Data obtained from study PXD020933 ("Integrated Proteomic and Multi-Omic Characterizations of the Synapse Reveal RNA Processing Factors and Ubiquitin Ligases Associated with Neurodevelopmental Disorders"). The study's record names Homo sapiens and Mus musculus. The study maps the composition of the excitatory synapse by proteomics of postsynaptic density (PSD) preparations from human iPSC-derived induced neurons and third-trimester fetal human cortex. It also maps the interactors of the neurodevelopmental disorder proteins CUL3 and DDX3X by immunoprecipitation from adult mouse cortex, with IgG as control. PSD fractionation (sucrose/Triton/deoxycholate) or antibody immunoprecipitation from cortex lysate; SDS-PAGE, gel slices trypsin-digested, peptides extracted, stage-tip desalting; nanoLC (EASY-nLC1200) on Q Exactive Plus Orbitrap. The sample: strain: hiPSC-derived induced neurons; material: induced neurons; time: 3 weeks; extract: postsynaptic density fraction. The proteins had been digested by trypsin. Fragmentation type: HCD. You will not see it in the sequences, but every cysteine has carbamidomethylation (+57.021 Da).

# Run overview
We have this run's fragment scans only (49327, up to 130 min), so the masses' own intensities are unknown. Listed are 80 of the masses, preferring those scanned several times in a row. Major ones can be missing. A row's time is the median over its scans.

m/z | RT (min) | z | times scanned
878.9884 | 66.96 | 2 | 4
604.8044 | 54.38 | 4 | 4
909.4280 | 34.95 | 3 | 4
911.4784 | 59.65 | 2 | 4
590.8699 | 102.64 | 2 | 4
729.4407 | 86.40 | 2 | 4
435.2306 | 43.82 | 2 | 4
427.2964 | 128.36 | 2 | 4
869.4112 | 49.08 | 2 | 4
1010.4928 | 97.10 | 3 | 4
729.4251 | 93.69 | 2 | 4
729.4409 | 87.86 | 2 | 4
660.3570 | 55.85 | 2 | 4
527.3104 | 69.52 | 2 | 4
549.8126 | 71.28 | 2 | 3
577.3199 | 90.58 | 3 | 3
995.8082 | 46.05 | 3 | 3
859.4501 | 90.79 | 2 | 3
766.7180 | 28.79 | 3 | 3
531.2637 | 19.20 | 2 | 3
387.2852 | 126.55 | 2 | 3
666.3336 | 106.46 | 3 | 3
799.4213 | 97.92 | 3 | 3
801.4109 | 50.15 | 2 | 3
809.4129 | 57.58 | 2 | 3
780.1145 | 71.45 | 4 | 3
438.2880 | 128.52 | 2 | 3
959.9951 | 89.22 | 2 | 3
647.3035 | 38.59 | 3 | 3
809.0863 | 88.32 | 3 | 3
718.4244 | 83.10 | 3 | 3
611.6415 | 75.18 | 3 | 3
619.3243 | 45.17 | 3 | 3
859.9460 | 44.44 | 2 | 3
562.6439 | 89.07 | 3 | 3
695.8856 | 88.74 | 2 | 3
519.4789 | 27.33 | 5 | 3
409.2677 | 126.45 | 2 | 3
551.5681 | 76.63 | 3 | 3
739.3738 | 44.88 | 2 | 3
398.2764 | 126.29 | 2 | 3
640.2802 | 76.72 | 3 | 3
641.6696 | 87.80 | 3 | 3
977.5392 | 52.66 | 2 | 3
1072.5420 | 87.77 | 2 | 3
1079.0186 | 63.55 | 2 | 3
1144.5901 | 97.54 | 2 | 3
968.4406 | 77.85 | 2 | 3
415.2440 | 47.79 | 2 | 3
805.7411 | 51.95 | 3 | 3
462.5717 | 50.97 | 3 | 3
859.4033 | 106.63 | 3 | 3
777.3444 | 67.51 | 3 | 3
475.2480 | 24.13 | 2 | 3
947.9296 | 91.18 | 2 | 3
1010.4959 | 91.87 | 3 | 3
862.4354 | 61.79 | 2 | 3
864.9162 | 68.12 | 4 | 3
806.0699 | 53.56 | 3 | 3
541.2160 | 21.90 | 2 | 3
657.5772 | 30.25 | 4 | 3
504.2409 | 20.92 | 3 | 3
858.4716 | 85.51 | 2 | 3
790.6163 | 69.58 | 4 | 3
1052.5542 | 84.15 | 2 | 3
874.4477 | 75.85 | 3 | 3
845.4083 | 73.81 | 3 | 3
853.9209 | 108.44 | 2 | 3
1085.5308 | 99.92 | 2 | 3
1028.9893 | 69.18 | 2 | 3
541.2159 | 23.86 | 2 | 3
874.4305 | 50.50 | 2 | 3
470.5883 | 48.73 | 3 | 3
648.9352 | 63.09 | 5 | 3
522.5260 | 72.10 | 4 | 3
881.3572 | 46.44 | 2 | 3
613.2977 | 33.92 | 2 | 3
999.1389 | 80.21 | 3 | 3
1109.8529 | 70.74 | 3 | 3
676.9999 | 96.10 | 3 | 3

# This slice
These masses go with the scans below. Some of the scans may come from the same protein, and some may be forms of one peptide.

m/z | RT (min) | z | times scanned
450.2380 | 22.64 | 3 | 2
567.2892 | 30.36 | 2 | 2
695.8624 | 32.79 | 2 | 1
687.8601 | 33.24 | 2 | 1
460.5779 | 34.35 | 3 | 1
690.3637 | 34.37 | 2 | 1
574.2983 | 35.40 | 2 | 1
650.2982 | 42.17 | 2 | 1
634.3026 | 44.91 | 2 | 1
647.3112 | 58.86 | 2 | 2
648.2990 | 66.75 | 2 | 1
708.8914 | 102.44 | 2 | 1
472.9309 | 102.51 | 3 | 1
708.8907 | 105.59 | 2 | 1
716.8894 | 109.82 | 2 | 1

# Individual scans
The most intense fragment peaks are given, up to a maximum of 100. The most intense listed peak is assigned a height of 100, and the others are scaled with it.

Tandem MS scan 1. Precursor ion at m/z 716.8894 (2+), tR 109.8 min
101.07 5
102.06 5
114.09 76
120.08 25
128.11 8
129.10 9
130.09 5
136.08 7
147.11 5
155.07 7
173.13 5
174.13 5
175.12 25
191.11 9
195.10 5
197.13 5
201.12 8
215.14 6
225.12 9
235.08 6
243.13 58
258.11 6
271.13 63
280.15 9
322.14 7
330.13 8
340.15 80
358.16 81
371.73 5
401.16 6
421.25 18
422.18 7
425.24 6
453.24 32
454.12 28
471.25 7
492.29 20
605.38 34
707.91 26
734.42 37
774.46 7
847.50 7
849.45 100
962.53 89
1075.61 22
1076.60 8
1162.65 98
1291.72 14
Fragment matches:
* 175.12 = y1 +R
* 421.25 = y3 +FV
* 492.29 = y4 +A
* 605.38 = y5 +L
* 734.42 = y6 +E
* 849.45 = y7 +D
* 962.53 = y8 +L
* 1075.61 = y9 +L
* 1162.65 = y10 +S
* 271.13 = b2 +(+42.01)-VE
* 358.16 = b3 +S
* 471.25 = b4 +L
* 340.15 = b3-H2O
* 453.24 = b4-H2O
* 114.09 = a1
* 243.13 = a2
* 173.13 = SL-CO internal
* 201.12 = SL internal
* 102.06 = immonium E
* 120.08 = immonium F
Top hit: (+42.01)-VESLLDELAFVR
Assignment confidence: probable

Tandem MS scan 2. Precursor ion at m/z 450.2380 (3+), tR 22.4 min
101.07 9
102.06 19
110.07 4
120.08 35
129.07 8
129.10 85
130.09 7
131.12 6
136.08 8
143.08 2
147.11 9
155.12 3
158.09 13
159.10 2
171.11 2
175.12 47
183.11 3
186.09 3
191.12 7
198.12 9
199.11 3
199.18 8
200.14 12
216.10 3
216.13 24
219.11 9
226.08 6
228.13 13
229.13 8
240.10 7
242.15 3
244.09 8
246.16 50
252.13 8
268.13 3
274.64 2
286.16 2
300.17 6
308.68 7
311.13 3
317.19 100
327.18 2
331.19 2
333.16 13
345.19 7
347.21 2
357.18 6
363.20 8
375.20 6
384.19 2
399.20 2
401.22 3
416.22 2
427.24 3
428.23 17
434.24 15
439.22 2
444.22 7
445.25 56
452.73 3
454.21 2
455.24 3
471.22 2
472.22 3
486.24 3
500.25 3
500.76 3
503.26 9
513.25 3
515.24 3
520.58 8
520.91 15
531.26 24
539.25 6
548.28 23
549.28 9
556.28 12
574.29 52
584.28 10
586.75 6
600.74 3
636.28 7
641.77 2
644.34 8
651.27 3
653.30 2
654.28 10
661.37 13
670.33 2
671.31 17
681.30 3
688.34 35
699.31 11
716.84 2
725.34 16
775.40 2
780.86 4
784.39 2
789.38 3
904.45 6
Fragment matches:
* 175.12 = y1 +R
* 246.16 = y2 +A
* 317.19 = y3 +A
* 159.10 = y3²⁺
* 445.25 = y4 +Q
* 574.29 = y5 +E
* 688.34 = y6 +N
* 401.22 = y7²⁺ +L
* 216.13 = b2 +SK
* 363.20 = b3 +F
* 434.24 = b4 +A
* 548.28 = b5 +N
* 274.64 = b5²⁺
* 661.37 = b6 +L
* 331.19 = b6²⁺
* 775.40 = b7 +N
* 904.45 = b8 +E
* 452.73 = b8²⁺
* 158.09 = y1-NH3
* 229.13 = y2-NH3
* 300.17 = y3-NH3
* 427.24 = y4-H2O
* 428.23 = y4-NH3
* 556.28 = y5-H2O
* 670.33 = y6-H2O
* 671.31 = y6-NH3
* 784.39 = y7-NH3
* 198.12 = b2-H2O
* 199.11 = b2-NH3
* 345.19 = b3-H2O
* 416.22 = b4-H2O
* 531.26 = b5-NH3
* 644.34 = b6-NH3
* 444.22 = b8-NH3²⁺
* 143.08 = AA internal
* 186.09 = AN internal
* 191.12 = FA-CO internal
* 200.14 = NL-CO internal
* 216.10 = NE-CO internal
* 219.11 = FA internal
* 226.08 = NE-H2O internal
* 228.13 = NL internal
* 244.09 = NE internal
* 333.16 = FAN internal
* 347.21 = KFA internal
* 101.07 = immonium Q
* 102.06 = immonium E
* 120.08 = immonium F
Top hit: SKFANLNEQAAR
Assignment confidence: secure

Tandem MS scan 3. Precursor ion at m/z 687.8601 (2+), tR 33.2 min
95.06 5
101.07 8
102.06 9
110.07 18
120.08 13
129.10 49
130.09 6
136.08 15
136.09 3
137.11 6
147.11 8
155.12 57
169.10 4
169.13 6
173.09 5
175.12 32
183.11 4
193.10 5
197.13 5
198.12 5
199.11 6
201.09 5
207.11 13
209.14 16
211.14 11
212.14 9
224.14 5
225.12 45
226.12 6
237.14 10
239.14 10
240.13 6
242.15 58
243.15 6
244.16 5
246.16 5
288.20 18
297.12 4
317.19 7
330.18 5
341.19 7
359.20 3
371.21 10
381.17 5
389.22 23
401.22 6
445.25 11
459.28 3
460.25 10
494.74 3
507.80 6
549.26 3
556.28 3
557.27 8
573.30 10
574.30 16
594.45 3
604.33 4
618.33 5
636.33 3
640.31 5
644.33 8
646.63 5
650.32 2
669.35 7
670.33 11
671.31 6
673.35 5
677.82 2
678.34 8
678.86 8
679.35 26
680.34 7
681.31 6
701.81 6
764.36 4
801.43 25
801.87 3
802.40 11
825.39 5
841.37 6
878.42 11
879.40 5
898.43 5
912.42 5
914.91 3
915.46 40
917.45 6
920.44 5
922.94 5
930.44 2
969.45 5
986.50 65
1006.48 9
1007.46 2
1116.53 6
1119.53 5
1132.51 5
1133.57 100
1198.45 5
Compared with scan 2, this peptide measures about 26.01 Da heavier. Shared peaks include scan 2's y1, y2, y3 and y4. Shifted by that mass: that scan's b2 to 242.15, b3 to 389.22, b4 to 460.25, b5 to 574.30, b7 to 801.43.
Fragment matches:
* 175.12 = y1 +R
* 246.16 = y2 +A
* 317.19 = y3 +A
* 445.25 = y4 +Q
* 915.46 = y8
* 986.50 = y9 +A
* 1133.57 = y10 +F
* 242.15 = b2 +(+26.02)-SK
* 389.22 = b3 +F
* 460.25 = b4 +A
* 574.30 = b5 +N
* 801.43 = b7 +LN
* 401.22 = b7²⁺
* 670.33 = y6-H2O
* 671.31 = y6-NH3
* 224.14 = b2-H2O
* 225.12 = b2-NH3
* 371.21 = b3-H2O
* 556.28 = b5-H2O
* 557.27 = b5-NH3
* 678.86 = parent-H2O²⁺
* 679.35 = parent-NH3²⁺
* 101.07 = immonium Q
* 102.06 = immonium E
* 120.08 = immonium F
Top hit: (+26.02)-SKFANLNEQAAR
Assignment confidence: favoured

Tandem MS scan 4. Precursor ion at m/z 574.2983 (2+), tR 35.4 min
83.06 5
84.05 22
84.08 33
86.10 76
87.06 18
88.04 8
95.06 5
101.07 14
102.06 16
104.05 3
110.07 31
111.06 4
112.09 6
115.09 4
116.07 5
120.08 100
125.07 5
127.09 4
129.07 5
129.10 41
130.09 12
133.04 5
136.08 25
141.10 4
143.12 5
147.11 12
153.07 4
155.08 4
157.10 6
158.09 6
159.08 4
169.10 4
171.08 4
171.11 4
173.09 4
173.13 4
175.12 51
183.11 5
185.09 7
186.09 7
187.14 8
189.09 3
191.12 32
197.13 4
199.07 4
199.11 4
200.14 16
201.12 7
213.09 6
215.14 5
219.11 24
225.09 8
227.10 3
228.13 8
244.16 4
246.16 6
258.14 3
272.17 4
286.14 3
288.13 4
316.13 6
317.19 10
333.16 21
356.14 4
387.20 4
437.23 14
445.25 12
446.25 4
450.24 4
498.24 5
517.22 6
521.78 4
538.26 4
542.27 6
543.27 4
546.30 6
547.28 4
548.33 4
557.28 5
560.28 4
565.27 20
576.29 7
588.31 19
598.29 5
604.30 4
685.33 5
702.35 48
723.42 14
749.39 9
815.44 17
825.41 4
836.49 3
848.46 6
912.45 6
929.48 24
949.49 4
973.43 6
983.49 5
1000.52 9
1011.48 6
Relative to scan 2, the neutral mass is about 201.11 Da lighter. Shared peaks include that scan's y1, y2, y3 and y4.
Fragment matches:
* 175.12 = y1 +R
* 246.16 = y2 +A
* 317.19 = y3 +A
* 445.25 = y4 +Q
* 588.31 = y5 +E(+14.02)
* 702.35 = y6 +N
* 815.44 = y7 +L
* 929.48 = y8 +N
* 1000.52 = y9 +A
* 219.11 = b2 +FA
* 333.16 = b3 +N
* 560.28 = b5 +LN
* 158.09 = y1-NH3
* 912.45 = y8-NH3
* 983.49 = y9-NH3
* 316.13 = b3-NH3
* 542.27 = b5-H2O
* 685.33 = b6-H2O
* 191.12 = a2
* 186.09 = AN internal
* 200.14 = NL-CO internal
* 228.13 = NL internal
* 84.05 = immonium Q-NH3
* 86.10 = immonium L/I
* 87.06 = immonium N
* 101.07 = immonium Q
* 112.09 = immonium R-NH3
* 120.08 = immonium F
Top hit: FANLNE(+14.02)QAAR
Assignment confidence: probable

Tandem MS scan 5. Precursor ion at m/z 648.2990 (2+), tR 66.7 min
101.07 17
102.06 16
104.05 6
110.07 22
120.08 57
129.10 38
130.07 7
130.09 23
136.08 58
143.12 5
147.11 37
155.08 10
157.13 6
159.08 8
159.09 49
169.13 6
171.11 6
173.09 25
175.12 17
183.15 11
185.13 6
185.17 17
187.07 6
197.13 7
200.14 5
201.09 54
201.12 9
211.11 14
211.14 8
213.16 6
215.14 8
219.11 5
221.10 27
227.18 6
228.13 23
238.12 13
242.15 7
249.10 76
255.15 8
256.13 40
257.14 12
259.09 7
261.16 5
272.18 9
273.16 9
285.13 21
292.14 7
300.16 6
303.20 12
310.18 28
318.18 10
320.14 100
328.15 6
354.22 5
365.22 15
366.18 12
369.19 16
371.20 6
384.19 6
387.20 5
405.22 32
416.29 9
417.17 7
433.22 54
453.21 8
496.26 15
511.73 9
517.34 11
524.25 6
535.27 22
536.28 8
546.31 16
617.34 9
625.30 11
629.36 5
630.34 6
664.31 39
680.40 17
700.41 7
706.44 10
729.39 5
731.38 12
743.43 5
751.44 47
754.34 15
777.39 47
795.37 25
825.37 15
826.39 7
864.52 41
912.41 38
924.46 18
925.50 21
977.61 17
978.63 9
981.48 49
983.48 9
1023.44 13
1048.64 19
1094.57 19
Fragment matches:
* 147.11 = y1 +K
* 310.18 = y2 +Y
* 496.26 = y3 +W
* 625.30 = y4 +E
* 754.34 = y5 +E
* 825.37 = y6 +A
* 912.41 = y7 +S
* 256.13 = b2 +(+27.99)-NL
* 384.19 = b3 +Q
* 129.10 = y1-H2O
* 130.09 = y1-NH3
* 1023.44 = y8-NH3
* 511.73 = y8-H2O²⁺
* 238.12 = b2-H2O
* 366.18 = b3-H2O
* 453.21 = b4-H2O
* 524.25 = b5-H2O
* 228.13 = a2
* 101.07 = immonium Q
* 102.06 = immonium E
* 136.08 = immonium Y
* 159.09 = immonium W
Top hit: (+27.99)-NLQSAEEWYK
Assignment confidence: favoured

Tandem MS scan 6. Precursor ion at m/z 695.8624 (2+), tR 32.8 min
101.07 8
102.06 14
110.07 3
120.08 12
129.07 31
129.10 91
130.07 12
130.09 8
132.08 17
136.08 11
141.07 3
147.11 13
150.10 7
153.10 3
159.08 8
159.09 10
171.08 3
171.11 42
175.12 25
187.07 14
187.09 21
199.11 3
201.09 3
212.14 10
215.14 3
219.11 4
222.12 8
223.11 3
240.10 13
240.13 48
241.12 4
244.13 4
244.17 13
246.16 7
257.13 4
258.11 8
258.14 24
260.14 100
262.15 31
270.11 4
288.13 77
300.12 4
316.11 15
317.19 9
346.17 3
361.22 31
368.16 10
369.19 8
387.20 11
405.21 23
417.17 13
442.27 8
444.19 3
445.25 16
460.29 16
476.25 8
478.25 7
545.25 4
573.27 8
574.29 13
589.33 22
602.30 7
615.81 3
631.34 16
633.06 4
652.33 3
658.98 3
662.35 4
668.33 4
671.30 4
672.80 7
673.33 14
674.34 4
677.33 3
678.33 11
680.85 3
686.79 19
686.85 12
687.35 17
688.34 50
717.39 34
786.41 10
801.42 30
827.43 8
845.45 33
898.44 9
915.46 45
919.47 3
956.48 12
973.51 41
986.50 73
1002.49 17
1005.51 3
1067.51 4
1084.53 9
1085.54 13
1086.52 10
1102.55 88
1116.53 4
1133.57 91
Against scan 2, the neutral mass is about 42.02 Da heavier. The peaks in common include that scan's y1, y2, y3, y4, y5 and y6. Moved by the same mass: that scan's b3 to 405.21, b4 to 476.25.
Fragment matches:
* 175.12 = y1 +R
* 246.16 = y2 +A
* 317.19 = y3 +A
* 445.25 = y4 +Q
* 574.29 = y5 +E
* 688.34 = y6 +N
* 801.42 = y7 +L
* 915.46 = y8 +N
* 986.50 = y9 +A
* 1133.57 = y10 +F
* 631.34 = y11²⁺ +K
* 258.14 = b2 +(+42.01)-SK
* 405.21 = b3 +F
* 476.25 = b4 +A
* 898.44 = y8-NH3
* 1116.53 = y10-NH3
* 240.13 = b2-H2O
* 241.12 = b2-NH3
* 387.20 = b3-H2O
* 573.27 = b5-NH3
* 102.06 = a1
* 686.85 = parent-H2O²⁺
* 687.35 = parent-NH3²⁺
* 101.07 = immonium Q
* 120.08 = immonium F
Top hit: (+42.01)-SKFANLNEQAAR
Assignment confidence: probable

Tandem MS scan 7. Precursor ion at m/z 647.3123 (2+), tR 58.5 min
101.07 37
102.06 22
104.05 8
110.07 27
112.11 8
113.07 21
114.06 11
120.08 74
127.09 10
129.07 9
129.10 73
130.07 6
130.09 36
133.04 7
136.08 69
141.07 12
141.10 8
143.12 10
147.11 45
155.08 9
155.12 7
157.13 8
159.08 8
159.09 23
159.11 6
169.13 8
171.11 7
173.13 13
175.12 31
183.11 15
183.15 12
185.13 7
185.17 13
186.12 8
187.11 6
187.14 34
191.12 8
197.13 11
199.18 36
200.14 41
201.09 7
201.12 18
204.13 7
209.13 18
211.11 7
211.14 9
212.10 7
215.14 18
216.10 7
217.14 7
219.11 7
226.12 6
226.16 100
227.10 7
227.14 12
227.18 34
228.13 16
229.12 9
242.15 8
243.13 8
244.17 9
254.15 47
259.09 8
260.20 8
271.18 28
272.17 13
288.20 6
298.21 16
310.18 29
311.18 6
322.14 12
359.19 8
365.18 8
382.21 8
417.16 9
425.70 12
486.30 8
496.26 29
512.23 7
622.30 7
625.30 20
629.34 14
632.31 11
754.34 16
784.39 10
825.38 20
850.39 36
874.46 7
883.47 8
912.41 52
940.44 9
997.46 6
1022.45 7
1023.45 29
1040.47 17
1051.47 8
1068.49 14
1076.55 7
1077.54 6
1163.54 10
Fragment matches:
* 147.11 = y1 +K
* 310.18 = y2 +Y
* 496.26 = y3 +W
* 625.30 = y4 +E
* 754.34 = y5 +E
* 825.38 = y6 +A
* 912.41 = y7 +S
* 1040.47 = y8 +Q
* 141.07 = b1 +(+26.02)-N
* 254.15 = b2 +L
* 382.21 = b3 +Q
* 129.10 = y1-H2O
* 130.09 = y1-NH3
* 1023.45 = y8-NH3
* 512.23 = y8-NH3²⁺
* 365.18 = b3-NH3
* 113.07 = a1
* 226.16 = a2
* 417.16 = SAEE internal
* 101.07 = immonium Q
* 102.06 = immonium E
* 136.08 = immonium Y
* 159.09 = immonium W
Top hit: (+26.02)-NLQSAEEWYK
Assignment confidence: probable

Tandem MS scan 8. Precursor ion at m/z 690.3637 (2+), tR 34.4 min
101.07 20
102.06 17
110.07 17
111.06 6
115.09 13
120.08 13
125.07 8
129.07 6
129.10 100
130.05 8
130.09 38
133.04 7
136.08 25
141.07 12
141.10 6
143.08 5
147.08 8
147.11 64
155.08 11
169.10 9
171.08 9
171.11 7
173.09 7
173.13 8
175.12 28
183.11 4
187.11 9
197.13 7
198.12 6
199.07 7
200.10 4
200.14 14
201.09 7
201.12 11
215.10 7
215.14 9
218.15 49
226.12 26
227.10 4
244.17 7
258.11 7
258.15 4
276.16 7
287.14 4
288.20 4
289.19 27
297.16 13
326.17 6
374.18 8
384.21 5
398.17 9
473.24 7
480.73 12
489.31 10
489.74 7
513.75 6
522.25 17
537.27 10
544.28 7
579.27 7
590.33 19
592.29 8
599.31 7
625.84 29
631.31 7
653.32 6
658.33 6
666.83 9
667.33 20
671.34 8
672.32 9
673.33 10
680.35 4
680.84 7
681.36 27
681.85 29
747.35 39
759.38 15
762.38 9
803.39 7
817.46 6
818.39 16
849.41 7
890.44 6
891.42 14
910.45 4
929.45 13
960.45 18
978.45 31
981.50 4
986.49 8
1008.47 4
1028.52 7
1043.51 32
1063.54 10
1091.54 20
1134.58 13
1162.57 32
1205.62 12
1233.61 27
Fragment matches:
* 147.11 = y1 +K
* 218.15 = y2 +A
* 289.19 = y3 +A
* 489.31 = y5 +SL
* 910.45 = y8 +Q(+0.98)YE
* 981.50 = y9 +A
* 625.84 = y11²⁺ +IR
* 599.31 = b5
* 762.38 = b6 +Y
* 891.42 = b7 +E
* 978.45 = b8 +S
* 489.74 = b8²⁺
* 1091.54 = b9 +L
* 1162.57 = b10 +A
* 1233.61 = b11 +A
* 129.10 = y1-H2O
* 130.09 = y1-NH3
* 200.14 = y2-H2O
* 201.12 = y2-NH3
* 960.45 = b8-H2O
* 480.73 = b8-H2O²⁺
* 537.27 = b9-H2O²⁺
* 102.06 = a1
* 215.14 = a2
* 1063.54 = a9
* 1134.58 = a10
* 1205.62 = a11
* 681.36 = parent-H2O²⁺
* 681.85 = parent-NH3²⁺
* 136.08 = immonium Y
Top hit: EIRAQ(+0.98)YESLAAK
Assignment confidence: secure

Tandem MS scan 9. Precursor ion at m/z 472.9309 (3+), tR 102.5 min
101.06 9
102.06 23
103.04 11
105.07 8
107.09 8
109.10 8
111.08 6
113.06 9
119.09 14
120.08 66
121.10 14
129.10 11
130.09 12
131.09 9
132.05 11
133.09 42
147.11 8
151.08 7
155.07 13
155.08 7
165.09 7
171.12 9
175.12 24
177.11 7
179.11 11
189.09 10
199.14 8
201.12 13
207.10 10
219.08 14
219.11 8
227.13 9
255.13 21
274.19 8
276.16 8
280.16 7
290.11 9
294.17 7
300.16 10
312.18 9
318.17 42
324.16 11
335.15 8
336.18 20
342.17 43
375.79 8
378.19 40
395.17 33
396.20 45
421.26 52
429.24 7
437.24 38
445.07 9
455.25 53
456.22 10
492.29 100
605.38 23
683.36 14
Relative to scan 1, this peptide measures about 15.99 Da lighter. The peaks in common include that scan's y1, y3, y4 and y5. Moved by the same mass: scan 1's b2 to 255.13, b3 to 342.17, b4 to 455.25.
Fragment matches:
* 175.12 = y1 +R
* 274.19 = y2 +V
* 421.26 = y3 +F
* 492.29 = y4 +A
* 605.38 = y5 +L
* 255.13 = b2 +(+26.02)-VE
* 342.17 = b3 +S
* 455.25 = b4 +L
* 683.36 = b6 +LD
* 324.16 = b3-H2O
* 437.24 = b4-H2O
* 201.12 = SL internal
* 219.11 = AF internal
* 429.24 = SLLD internal
* 102.06 = immonium E
* 120.08 = immonium F
Top hit: (+26.02)-VESLLDELAFVR
Assignment confidence: probable

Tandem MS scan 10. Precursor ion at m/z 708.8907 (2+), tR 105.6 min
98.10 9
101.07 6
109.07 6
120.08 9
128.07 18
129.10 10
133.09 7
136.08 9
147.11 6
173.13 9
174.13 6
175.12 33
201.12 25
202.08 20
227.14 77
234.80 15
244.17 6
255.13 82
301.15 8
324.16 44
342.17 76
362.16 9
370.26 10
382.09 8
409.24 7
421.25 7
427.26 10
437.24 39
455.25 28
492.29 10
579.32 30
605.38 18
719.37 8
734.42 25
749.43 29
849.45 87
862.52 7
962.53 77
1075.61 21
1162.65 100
The same neutral mass as scan 9, in a different charge state, but 3 min later. Shared peaks include scan 9's b2, b3, b4, y1, y3, y4 and y5.
Fragment matches:
* 175.12 = y1 +R
* 421.25 = y3 +FV
* 492.29 = y4 +A
* 605.38 = y5 +L
* 734.42 = y6 +E
* 849.45 = y7 +D
* 962.53 = y8 +L
* 1075.61 = y9 +L
* 1162.65 = y10 +S
* 255.13 = b2 +(+26.02)-VE
* 342.17 = b3 +S
* 455.25 = b4 +L
* 324.16 = b3-H2O
* 437.24 = b4-H2O
* 98.10 = a1
* 227.14 = a2
* 427.26 = a4
* 173.13 = SL-CO internal
* 201.12 = SL internal
* 120.08 = immonium F
Top hit: (+26.02)-VESLLDELAFVR
Assignment confidence: probable

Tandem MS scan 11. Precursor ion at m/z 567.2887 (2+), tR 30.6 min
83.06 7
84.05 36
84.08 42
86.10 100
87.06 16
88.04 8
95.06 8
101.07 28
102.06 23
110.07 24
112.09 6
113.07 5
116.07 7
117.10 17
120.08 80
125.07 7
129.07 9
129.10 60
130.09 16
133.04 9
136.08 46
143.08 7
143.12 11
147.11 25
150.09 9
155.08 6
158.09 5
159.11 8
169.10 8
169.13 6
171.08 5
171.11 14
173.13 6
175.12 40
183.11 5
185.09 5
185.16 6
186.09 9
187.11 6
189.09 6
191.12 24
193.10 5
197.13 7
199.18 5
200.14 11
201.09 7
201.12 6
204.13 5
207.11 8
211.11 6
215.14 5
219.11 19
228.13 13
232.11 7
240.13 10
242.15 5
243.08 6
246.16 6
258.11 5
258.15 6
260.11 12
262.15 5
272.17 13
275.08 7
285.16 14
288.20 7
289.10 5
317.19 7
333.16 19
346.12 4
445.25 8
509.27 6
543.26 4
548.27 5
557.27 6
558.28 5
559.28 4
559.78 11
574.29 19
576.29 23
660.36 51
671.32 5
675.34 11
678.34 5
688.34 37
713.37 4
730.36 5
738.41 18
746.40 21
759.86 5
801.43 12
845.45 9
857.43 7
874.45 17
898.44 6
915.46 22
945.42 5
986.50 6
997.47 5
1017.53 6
Compared with scan 4, this peptide measures about 14.02 Da lighter. The peaks in common include scan 4's b2, b3, y1, y2, y3 and y4. Moved by the same mass: that scan's y5 to 574.29, y6 to 688.34, y7 to 801.43, y8 to 915.46, y9 to 986.50.
Fragment matches:
* 175.12 = y1 +R
* 246.16 = y2 +A
* 317.19 = y3 +A
* 445.25 = y4 +Q
* 574.29 = y5 +E
* 688.34 = y6 +N
* 801.43 = y7 +L
* 915.46 = y8 +N
* 986.50 = y9 +A
* 219.11 = b2 +FA
* 333.16 = b3 +N
* 158.09 = y1-NH3
* 557.27 = y5-NH3
* 898.44 = y8-NH3
* 543.26 = b5-NH3
* 671.32 = b6-H2O
* 191.12 = a2
* 558.28 = parent-H2O²⁺
* 84.05 = immonium E-H2O
* 86.10 = immonium L/I
* 87.06 = immonium N
* 101.07 = immonium Q
* 102.06 = immonium E
* 112.09 = immonium R-NH3
* 120.08 = immonium F
Top hit: FANLNEQAAR
Assignment confidence: secure

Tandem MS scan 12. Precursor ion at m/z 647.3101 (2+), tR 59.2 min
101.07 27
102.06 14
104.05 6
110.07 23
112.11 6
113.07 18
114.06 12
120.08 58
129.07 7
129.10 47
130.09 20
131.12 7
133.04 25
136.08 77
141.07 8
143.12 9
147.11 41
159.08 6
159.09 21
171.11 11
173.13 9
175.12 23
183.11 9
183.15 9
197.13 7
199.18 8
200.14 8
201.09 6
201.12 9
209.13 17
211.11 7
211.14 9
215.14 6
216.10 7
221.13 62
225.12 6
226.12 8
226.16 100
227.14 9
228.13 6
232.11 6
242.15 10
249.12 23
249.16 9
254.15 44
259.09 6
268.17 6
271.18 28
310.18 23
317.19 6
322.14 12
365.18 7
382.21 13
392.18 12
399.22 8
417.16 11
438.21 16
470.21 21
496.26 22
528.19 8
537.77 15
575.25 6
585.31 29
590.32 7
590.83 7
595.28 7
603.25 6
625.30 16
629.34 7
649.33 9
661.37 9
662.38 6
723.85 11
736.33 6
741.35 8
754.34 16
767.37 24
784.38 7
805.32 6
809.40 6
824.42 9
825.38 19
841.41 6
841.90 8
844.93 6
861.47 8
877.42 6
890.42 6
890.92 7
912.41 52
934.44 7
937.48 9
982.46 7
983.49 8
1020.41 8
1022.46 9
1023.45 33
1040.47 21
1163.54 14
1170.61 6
The same precursor as scan 7. Shared peaks include that scan's y1, y2, y3, y4, y5, y6, y7 and y8.
Fragment matches:
* 147.11 = y1 +K
* 310.18 = y2 +Y
* 496.26 = y3 +W
* 625.30 = y4 +E
* 754.34 = y5 +E
* 825.38 = y6 +A
* 912.41 = y7 +S
* 1040.47 = y8 +Q
* 141.07 = b1 +(+26.02)-N
* 254.15 = b2 +L
* 382.21 = b3 +Q
* 129.10 = y1-H2O
* 130.09 = y1-NH3
* 736.33 = y5-H2O
* 1022.46 = y8-H2O
* 1023.45 = y8-NH3
* 365.18 = b3-NH3
* 113.07 = a1
* 226.16 = a2
* 417.16 = SAEE internal
* 101.07 = immonium Q
* 102.06 = immonium E
* 136.08 = immonium Y
* 159.09 = immonium W
Top hit: (+26.02)-NLQSAEEWYK
Assignment confidence: probable

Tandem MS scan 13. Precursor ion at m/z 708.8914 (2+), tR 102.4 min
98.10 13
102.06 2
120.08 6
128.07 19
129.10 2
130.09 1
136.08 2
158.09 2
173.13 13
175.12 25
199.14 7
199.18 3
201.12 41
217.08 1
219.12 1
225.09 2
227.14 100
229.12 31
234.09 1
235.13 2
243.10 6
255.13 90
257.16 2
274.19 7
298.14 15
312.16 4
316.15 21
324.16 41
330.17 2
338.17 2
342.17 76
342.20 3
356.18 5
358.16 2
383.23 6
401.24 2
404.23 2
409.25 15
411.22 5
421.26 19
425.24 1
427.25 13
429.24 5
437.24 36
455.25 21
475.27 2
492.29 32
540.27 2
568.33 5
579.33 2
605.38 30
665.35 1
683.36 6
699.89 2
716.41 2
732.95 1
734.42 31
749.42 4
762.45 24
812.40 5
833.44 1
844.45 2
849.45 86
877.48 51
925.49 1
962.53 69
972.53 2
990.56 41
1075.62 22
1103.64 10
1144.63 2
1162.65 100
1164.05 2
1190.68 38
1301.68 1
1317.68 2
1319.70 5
The same precursor as scan 10, but 3 min earlier. Shared peaks include scan 10's y3, y4, y5, y6, y7, y8, y9 and y10.
Fragment matches:
* 175.12 = y1 +R
* 274.19 = y2 +V
* 421.26 = y3 +F
* 492.29 = y4 +A
* 605.38 = y5 +L
* 734.42 = y6 +E
* 849.45 = y7 +D
* 962.53 = y8 +L
* 1075.62 = y9 +L
* 1162.65 = y10 +S
* 255.13 = b2 +(+26.02)-VE
* 342.17 = b3 +S
* 455.25 = b4 +L
* 568.33 = b5 +L
* 683.36 = b6 +D
* 812.40 = b7 +E
* 925.49 = b8 +L
* 158.09 = y1-NH3
* 257.16 = y2-NH3
* 404.23 = y3-NH3
* 475.27 = y4-NH3
* 716.41 = y6-H2O
* 1144.63 = y10-H2O
* 324.16 = b3-H2O
* 437.24 = b4-H2O
* 665.35 = b6-H2O
* 98.10 = a1
* 227.14 = a2
* 427.25 = a4
* 699.89 = parent-H2O²⁺
* 173.13 = SL-CO internal
* 201.12 = SL internal
* 217.08 = ES internal
* 229.12 = LD internal
* 312.16 = ESL-H2O internal
* 330.17 = ESL internal
* 342.20 = LLD internal
* 358.16 = LDE internal
* 429.24 = SLLD internal
* 102.06 = immonium E
* 120.08 = immonium F
Top hit: (+26.02)-VESLLDELAFVR
Assignment confidence: probable

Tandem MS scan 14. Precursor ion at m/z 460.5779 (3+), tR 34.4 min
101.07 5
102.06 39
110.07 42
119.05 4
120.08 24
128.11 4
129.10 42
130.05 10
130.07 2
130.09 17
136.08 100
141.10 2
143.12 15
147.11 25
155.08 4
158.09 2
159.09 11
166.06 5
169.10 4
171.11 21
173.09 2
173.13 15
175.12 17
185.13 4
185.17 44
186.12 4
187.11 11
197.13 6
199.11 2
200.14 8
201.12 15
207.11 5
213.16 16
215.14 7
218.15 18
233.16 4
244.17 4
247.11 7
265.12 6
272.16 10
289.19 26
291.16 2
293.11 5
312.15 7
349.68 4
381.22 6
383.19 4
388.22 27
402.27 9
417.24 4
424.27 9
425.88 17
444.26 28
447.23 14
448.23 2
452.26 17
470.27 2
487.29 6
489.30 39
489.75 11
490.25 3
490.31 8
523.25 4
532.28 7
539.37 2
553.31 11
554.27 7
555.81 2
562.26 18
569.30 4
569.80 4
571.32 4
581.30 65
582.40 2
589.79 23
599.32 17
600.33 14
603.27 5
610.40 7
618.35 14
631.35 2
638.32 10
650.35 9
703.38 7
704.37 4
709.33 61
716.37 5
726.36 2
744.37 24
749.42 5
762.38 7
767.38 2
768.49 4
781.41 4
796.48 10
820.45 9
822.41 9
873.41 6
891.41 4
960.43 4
The same neutral mass as scan 8, in a different charge state and at about the same time. Shared peaks include scan 8's b5, b6, b7, y1, y2, y3 and y5.
Fragment matches:
* 147.11 = y1 +K
* 218.15 = y2 +A
* 289.19 = y3 +A
* 402.27 = y4 +L
* 489.30 = y5 +S
* 618.35 = y6 +E
* 781.41 = y7 +Y
* 569.30 = y10²⁺ +RAQ(+0.98)
* 470.27 = b4
* 599.32 = b5 +Q(+0.98)
* 762.38 = b6 +Y
* 891.41 = b7 +E
* 129.10 = y1-H2O
* 130.09 = y1-NH3
* 200.14 = y2-H2O
* 201.12 = y2-NH3
* 272.16 = y3-NH3
* 600.33 = y6-H2O
* 381.22 = b3-H2O
* 452.26 = b4-H2O
* 581.30 = b5-H2O
* 744.37 = b6-H2O
* 873.41 = b7-H2O
* 960.43 = b8-H2O
* 102.06 = a1
* 215.14 = a2
* 571.32 = a5
* 136.08 = immonium Y
* 569.80 = y10²⁺ 13C
Top hit: EIRAQ(+0.98)YESLAAK
Assignment confidence: secure

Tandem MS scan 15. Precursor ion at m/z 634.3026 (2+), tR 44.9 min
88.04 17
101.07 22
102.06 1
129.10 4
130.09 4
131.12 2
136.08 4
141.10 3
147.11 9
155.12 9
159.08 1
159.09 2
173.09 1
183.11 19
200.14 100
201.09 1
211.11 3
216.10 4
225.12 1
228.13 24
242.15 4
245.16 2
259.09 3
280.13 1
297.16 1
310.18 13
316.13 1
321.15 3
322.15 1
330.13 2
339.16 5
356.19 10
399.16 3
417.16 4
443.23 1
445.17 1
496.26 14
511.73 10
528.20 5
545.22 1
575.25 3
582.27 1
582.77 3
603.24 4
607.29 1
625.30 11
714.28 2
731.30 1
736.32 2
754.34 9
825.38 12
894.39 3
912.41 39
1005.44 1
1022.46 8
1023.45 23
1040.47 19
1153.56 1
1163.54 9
Compared with scan 12, the neutral mass is about 26.02 Da lighter. The peaks in common include scan 12's y1, y2, y3, y4, y5, y6, y7 and y8. Shifted by that mass: that scan's b2 to 228.13, b3 to 356.19.
Fragment matches:
* 147.11 = y1 +K
* 310.18 = y2 +Y
* 496.26 = y3 +W
* 625.30 = y4 +E
* 754.34 = y5 +E
* 825.38 = y6 +A
* 912.41 = y7 +S
* 1040.47 = y8 +Q
* 1153.56 = y9 +L
* 228.13 = b2 +NL
* 356.19 = b3 +Q
* 443.23 = b4 +S
* 129.10 = y1-H2O
* 130.09 = y1-NH3
* 607.29 = y4-H2O
* 736.32 = y5-H2O
* 1022.46 = y8-H2O
* 1023.45 = y8-NH3
* 511.73 = y8-H2O²⁺
* 211.11 = b2-NH3
* 339.16 = b3-NH3
* 200.14 = a2
* 159.08 = SA internal
* 173.09 = AE-CO internal
* 201.09 = AE internal
* 216.10 = QS internal
* 242.15 = LQ internal
* 259.09 = EE internal
* 316.13 = EW internal
* 330.13 = AEE internal
* 417.16 = SAEE internal
* 445.17 = EEW internal
* 101.07 = immonium Q
* 102.06 = immonium E
* 136.08 = immonium Y
* 159.09 = immonium W
Top hit: NLQSAEEWYK
Assignment confidence: secure

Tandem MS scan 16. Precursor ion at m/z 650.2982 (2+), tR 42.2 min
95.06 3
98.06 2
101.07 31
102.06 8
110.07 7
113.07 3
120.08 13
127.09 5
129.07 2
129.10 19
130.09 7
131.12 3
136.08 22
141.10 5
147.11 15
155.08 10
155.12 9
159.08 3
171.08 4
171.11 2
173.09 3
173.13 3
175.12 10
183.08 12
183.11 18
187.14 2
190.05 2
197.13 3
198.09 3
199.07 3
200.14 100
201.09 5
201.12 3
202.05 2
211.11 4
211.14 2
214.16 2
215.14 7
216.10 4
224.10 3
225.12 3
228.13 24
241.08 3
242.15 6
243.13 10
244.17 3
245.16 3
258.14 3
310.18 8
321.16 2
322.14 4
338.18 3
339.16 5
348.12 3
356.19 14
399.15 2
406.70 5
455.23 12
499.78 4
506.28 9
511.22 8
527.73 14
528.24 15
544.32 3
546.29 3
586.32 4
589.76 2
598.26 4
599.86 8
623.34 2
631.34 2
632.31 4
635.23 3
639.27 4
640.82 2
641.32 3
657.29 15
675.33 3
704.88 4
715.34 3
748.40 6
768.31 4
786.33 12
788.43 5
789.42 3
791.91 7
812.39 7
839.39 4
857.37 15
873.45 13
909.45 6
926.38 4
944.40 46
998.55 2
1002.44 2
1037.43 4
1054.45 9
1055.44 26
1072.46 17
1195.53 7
Compared with scan 15, this peptide measures about 31.99 Da heavier. The peaks in common include scan 15's b2, b3, y1 and y2. Moved by the same mass: that scan's y3 to 528.24, y4 to 657.29, y5 to 786.33, y6 to 857.37, y7 to 944.40.
Fragment matches:
* 147.11 = y1 +K
* 310.18 = y2 +Y
* 528.24 = y3 +W(+31.99)
* 657.29 = y4 +E
* 786.33 = y5 +E
* 857.37 = y6 +A
* 944.40 = y7 +S
* 1072.46 = y8 +Q
* 228.13 = b2 +NL
* 356.19 = b3 +Q
* 129.10 = y1-H2O
* 130.09 = y1-NH3
* 511.22 = y3-NH3
* 639.27 = y4-H2O
* 768.31 = y5-H2O
* 1054.45 = y8-H2O
* 1055.44 = y8-NH3
* 527.73 = y8-H2O²⁺
* 211.11 = b2-NH3
* 338.18 = b3-H2O
* 339.16 = b3-NH3
* 200.14 = a2
* 159.08 = SA internal
* 173.09 = AE-CO internal
* 183.08 = AE-H2O internal
* 198.09 = QS-H2O internal
* 201.09 = AE internal
* 214.16 = LQ-CO internal
* 216.10 = QS internal
* 242.15 = LQ internal
* 348.12 = EW(+31.99) internal
* 101.07 = immonium Q
* 102.06 = immonium E
* 136.08 = immonium Y
Top hit: NLQSAEEW(+31.99)YK
Assignment confidence: probable

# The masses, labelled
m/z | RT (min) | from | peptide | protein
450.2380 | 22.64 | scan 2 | SKFANLNEQAAR | INA
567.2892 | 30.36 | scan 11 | FANLNEQAAR | INA
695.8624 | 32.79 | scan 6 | (+42.01)-SKFANLNEQAAR | INA
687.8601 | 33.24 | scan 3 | (+26.02)-SKFANLNEQAAR (uncertain) | INA, if the peptide is right
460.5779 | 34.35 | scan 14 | EIRAQ(+0.98)YESLAAK | INA
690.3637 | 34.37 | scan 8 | EIRAQ(+0.98)YESLAAK | INA
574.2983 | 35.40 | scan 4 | FANLNE(+14.02)QAAR | INA
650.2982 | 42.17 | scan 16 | NLQSAEEW(+31.99)YK | INA
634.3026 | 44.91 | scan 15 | NLQSAEEWYK | INA
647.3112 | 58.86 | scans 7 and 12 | (+26.02)-NLQSAEEWYK | INA
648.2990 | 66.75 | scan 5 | (+27.99)-NLQSAEEWYK (uncertain) | INA, if the peptide is right
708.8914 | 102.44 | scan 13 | (+26.02)-VESLLDELAFVR | INA
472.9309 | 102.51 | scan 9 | (+26.02)-VESLLDELAFVR | INA
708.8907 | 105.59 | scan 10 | (+26.02)-VESLLDELAFVR | INA
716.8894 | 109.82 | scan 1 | (+42.01)-VESLLDELAFVR | INA

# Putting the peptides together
- Scans 1, 2, 4, 6, 7, 8, 9, 10, 11, 12, 13, 14, 15 and 16: 5 peptides of Alpha-internexin (INA, Q16352). These scans cover residues 217-228 and 267-300 of its 499 residues. Scans 3 and 5 may belong here too.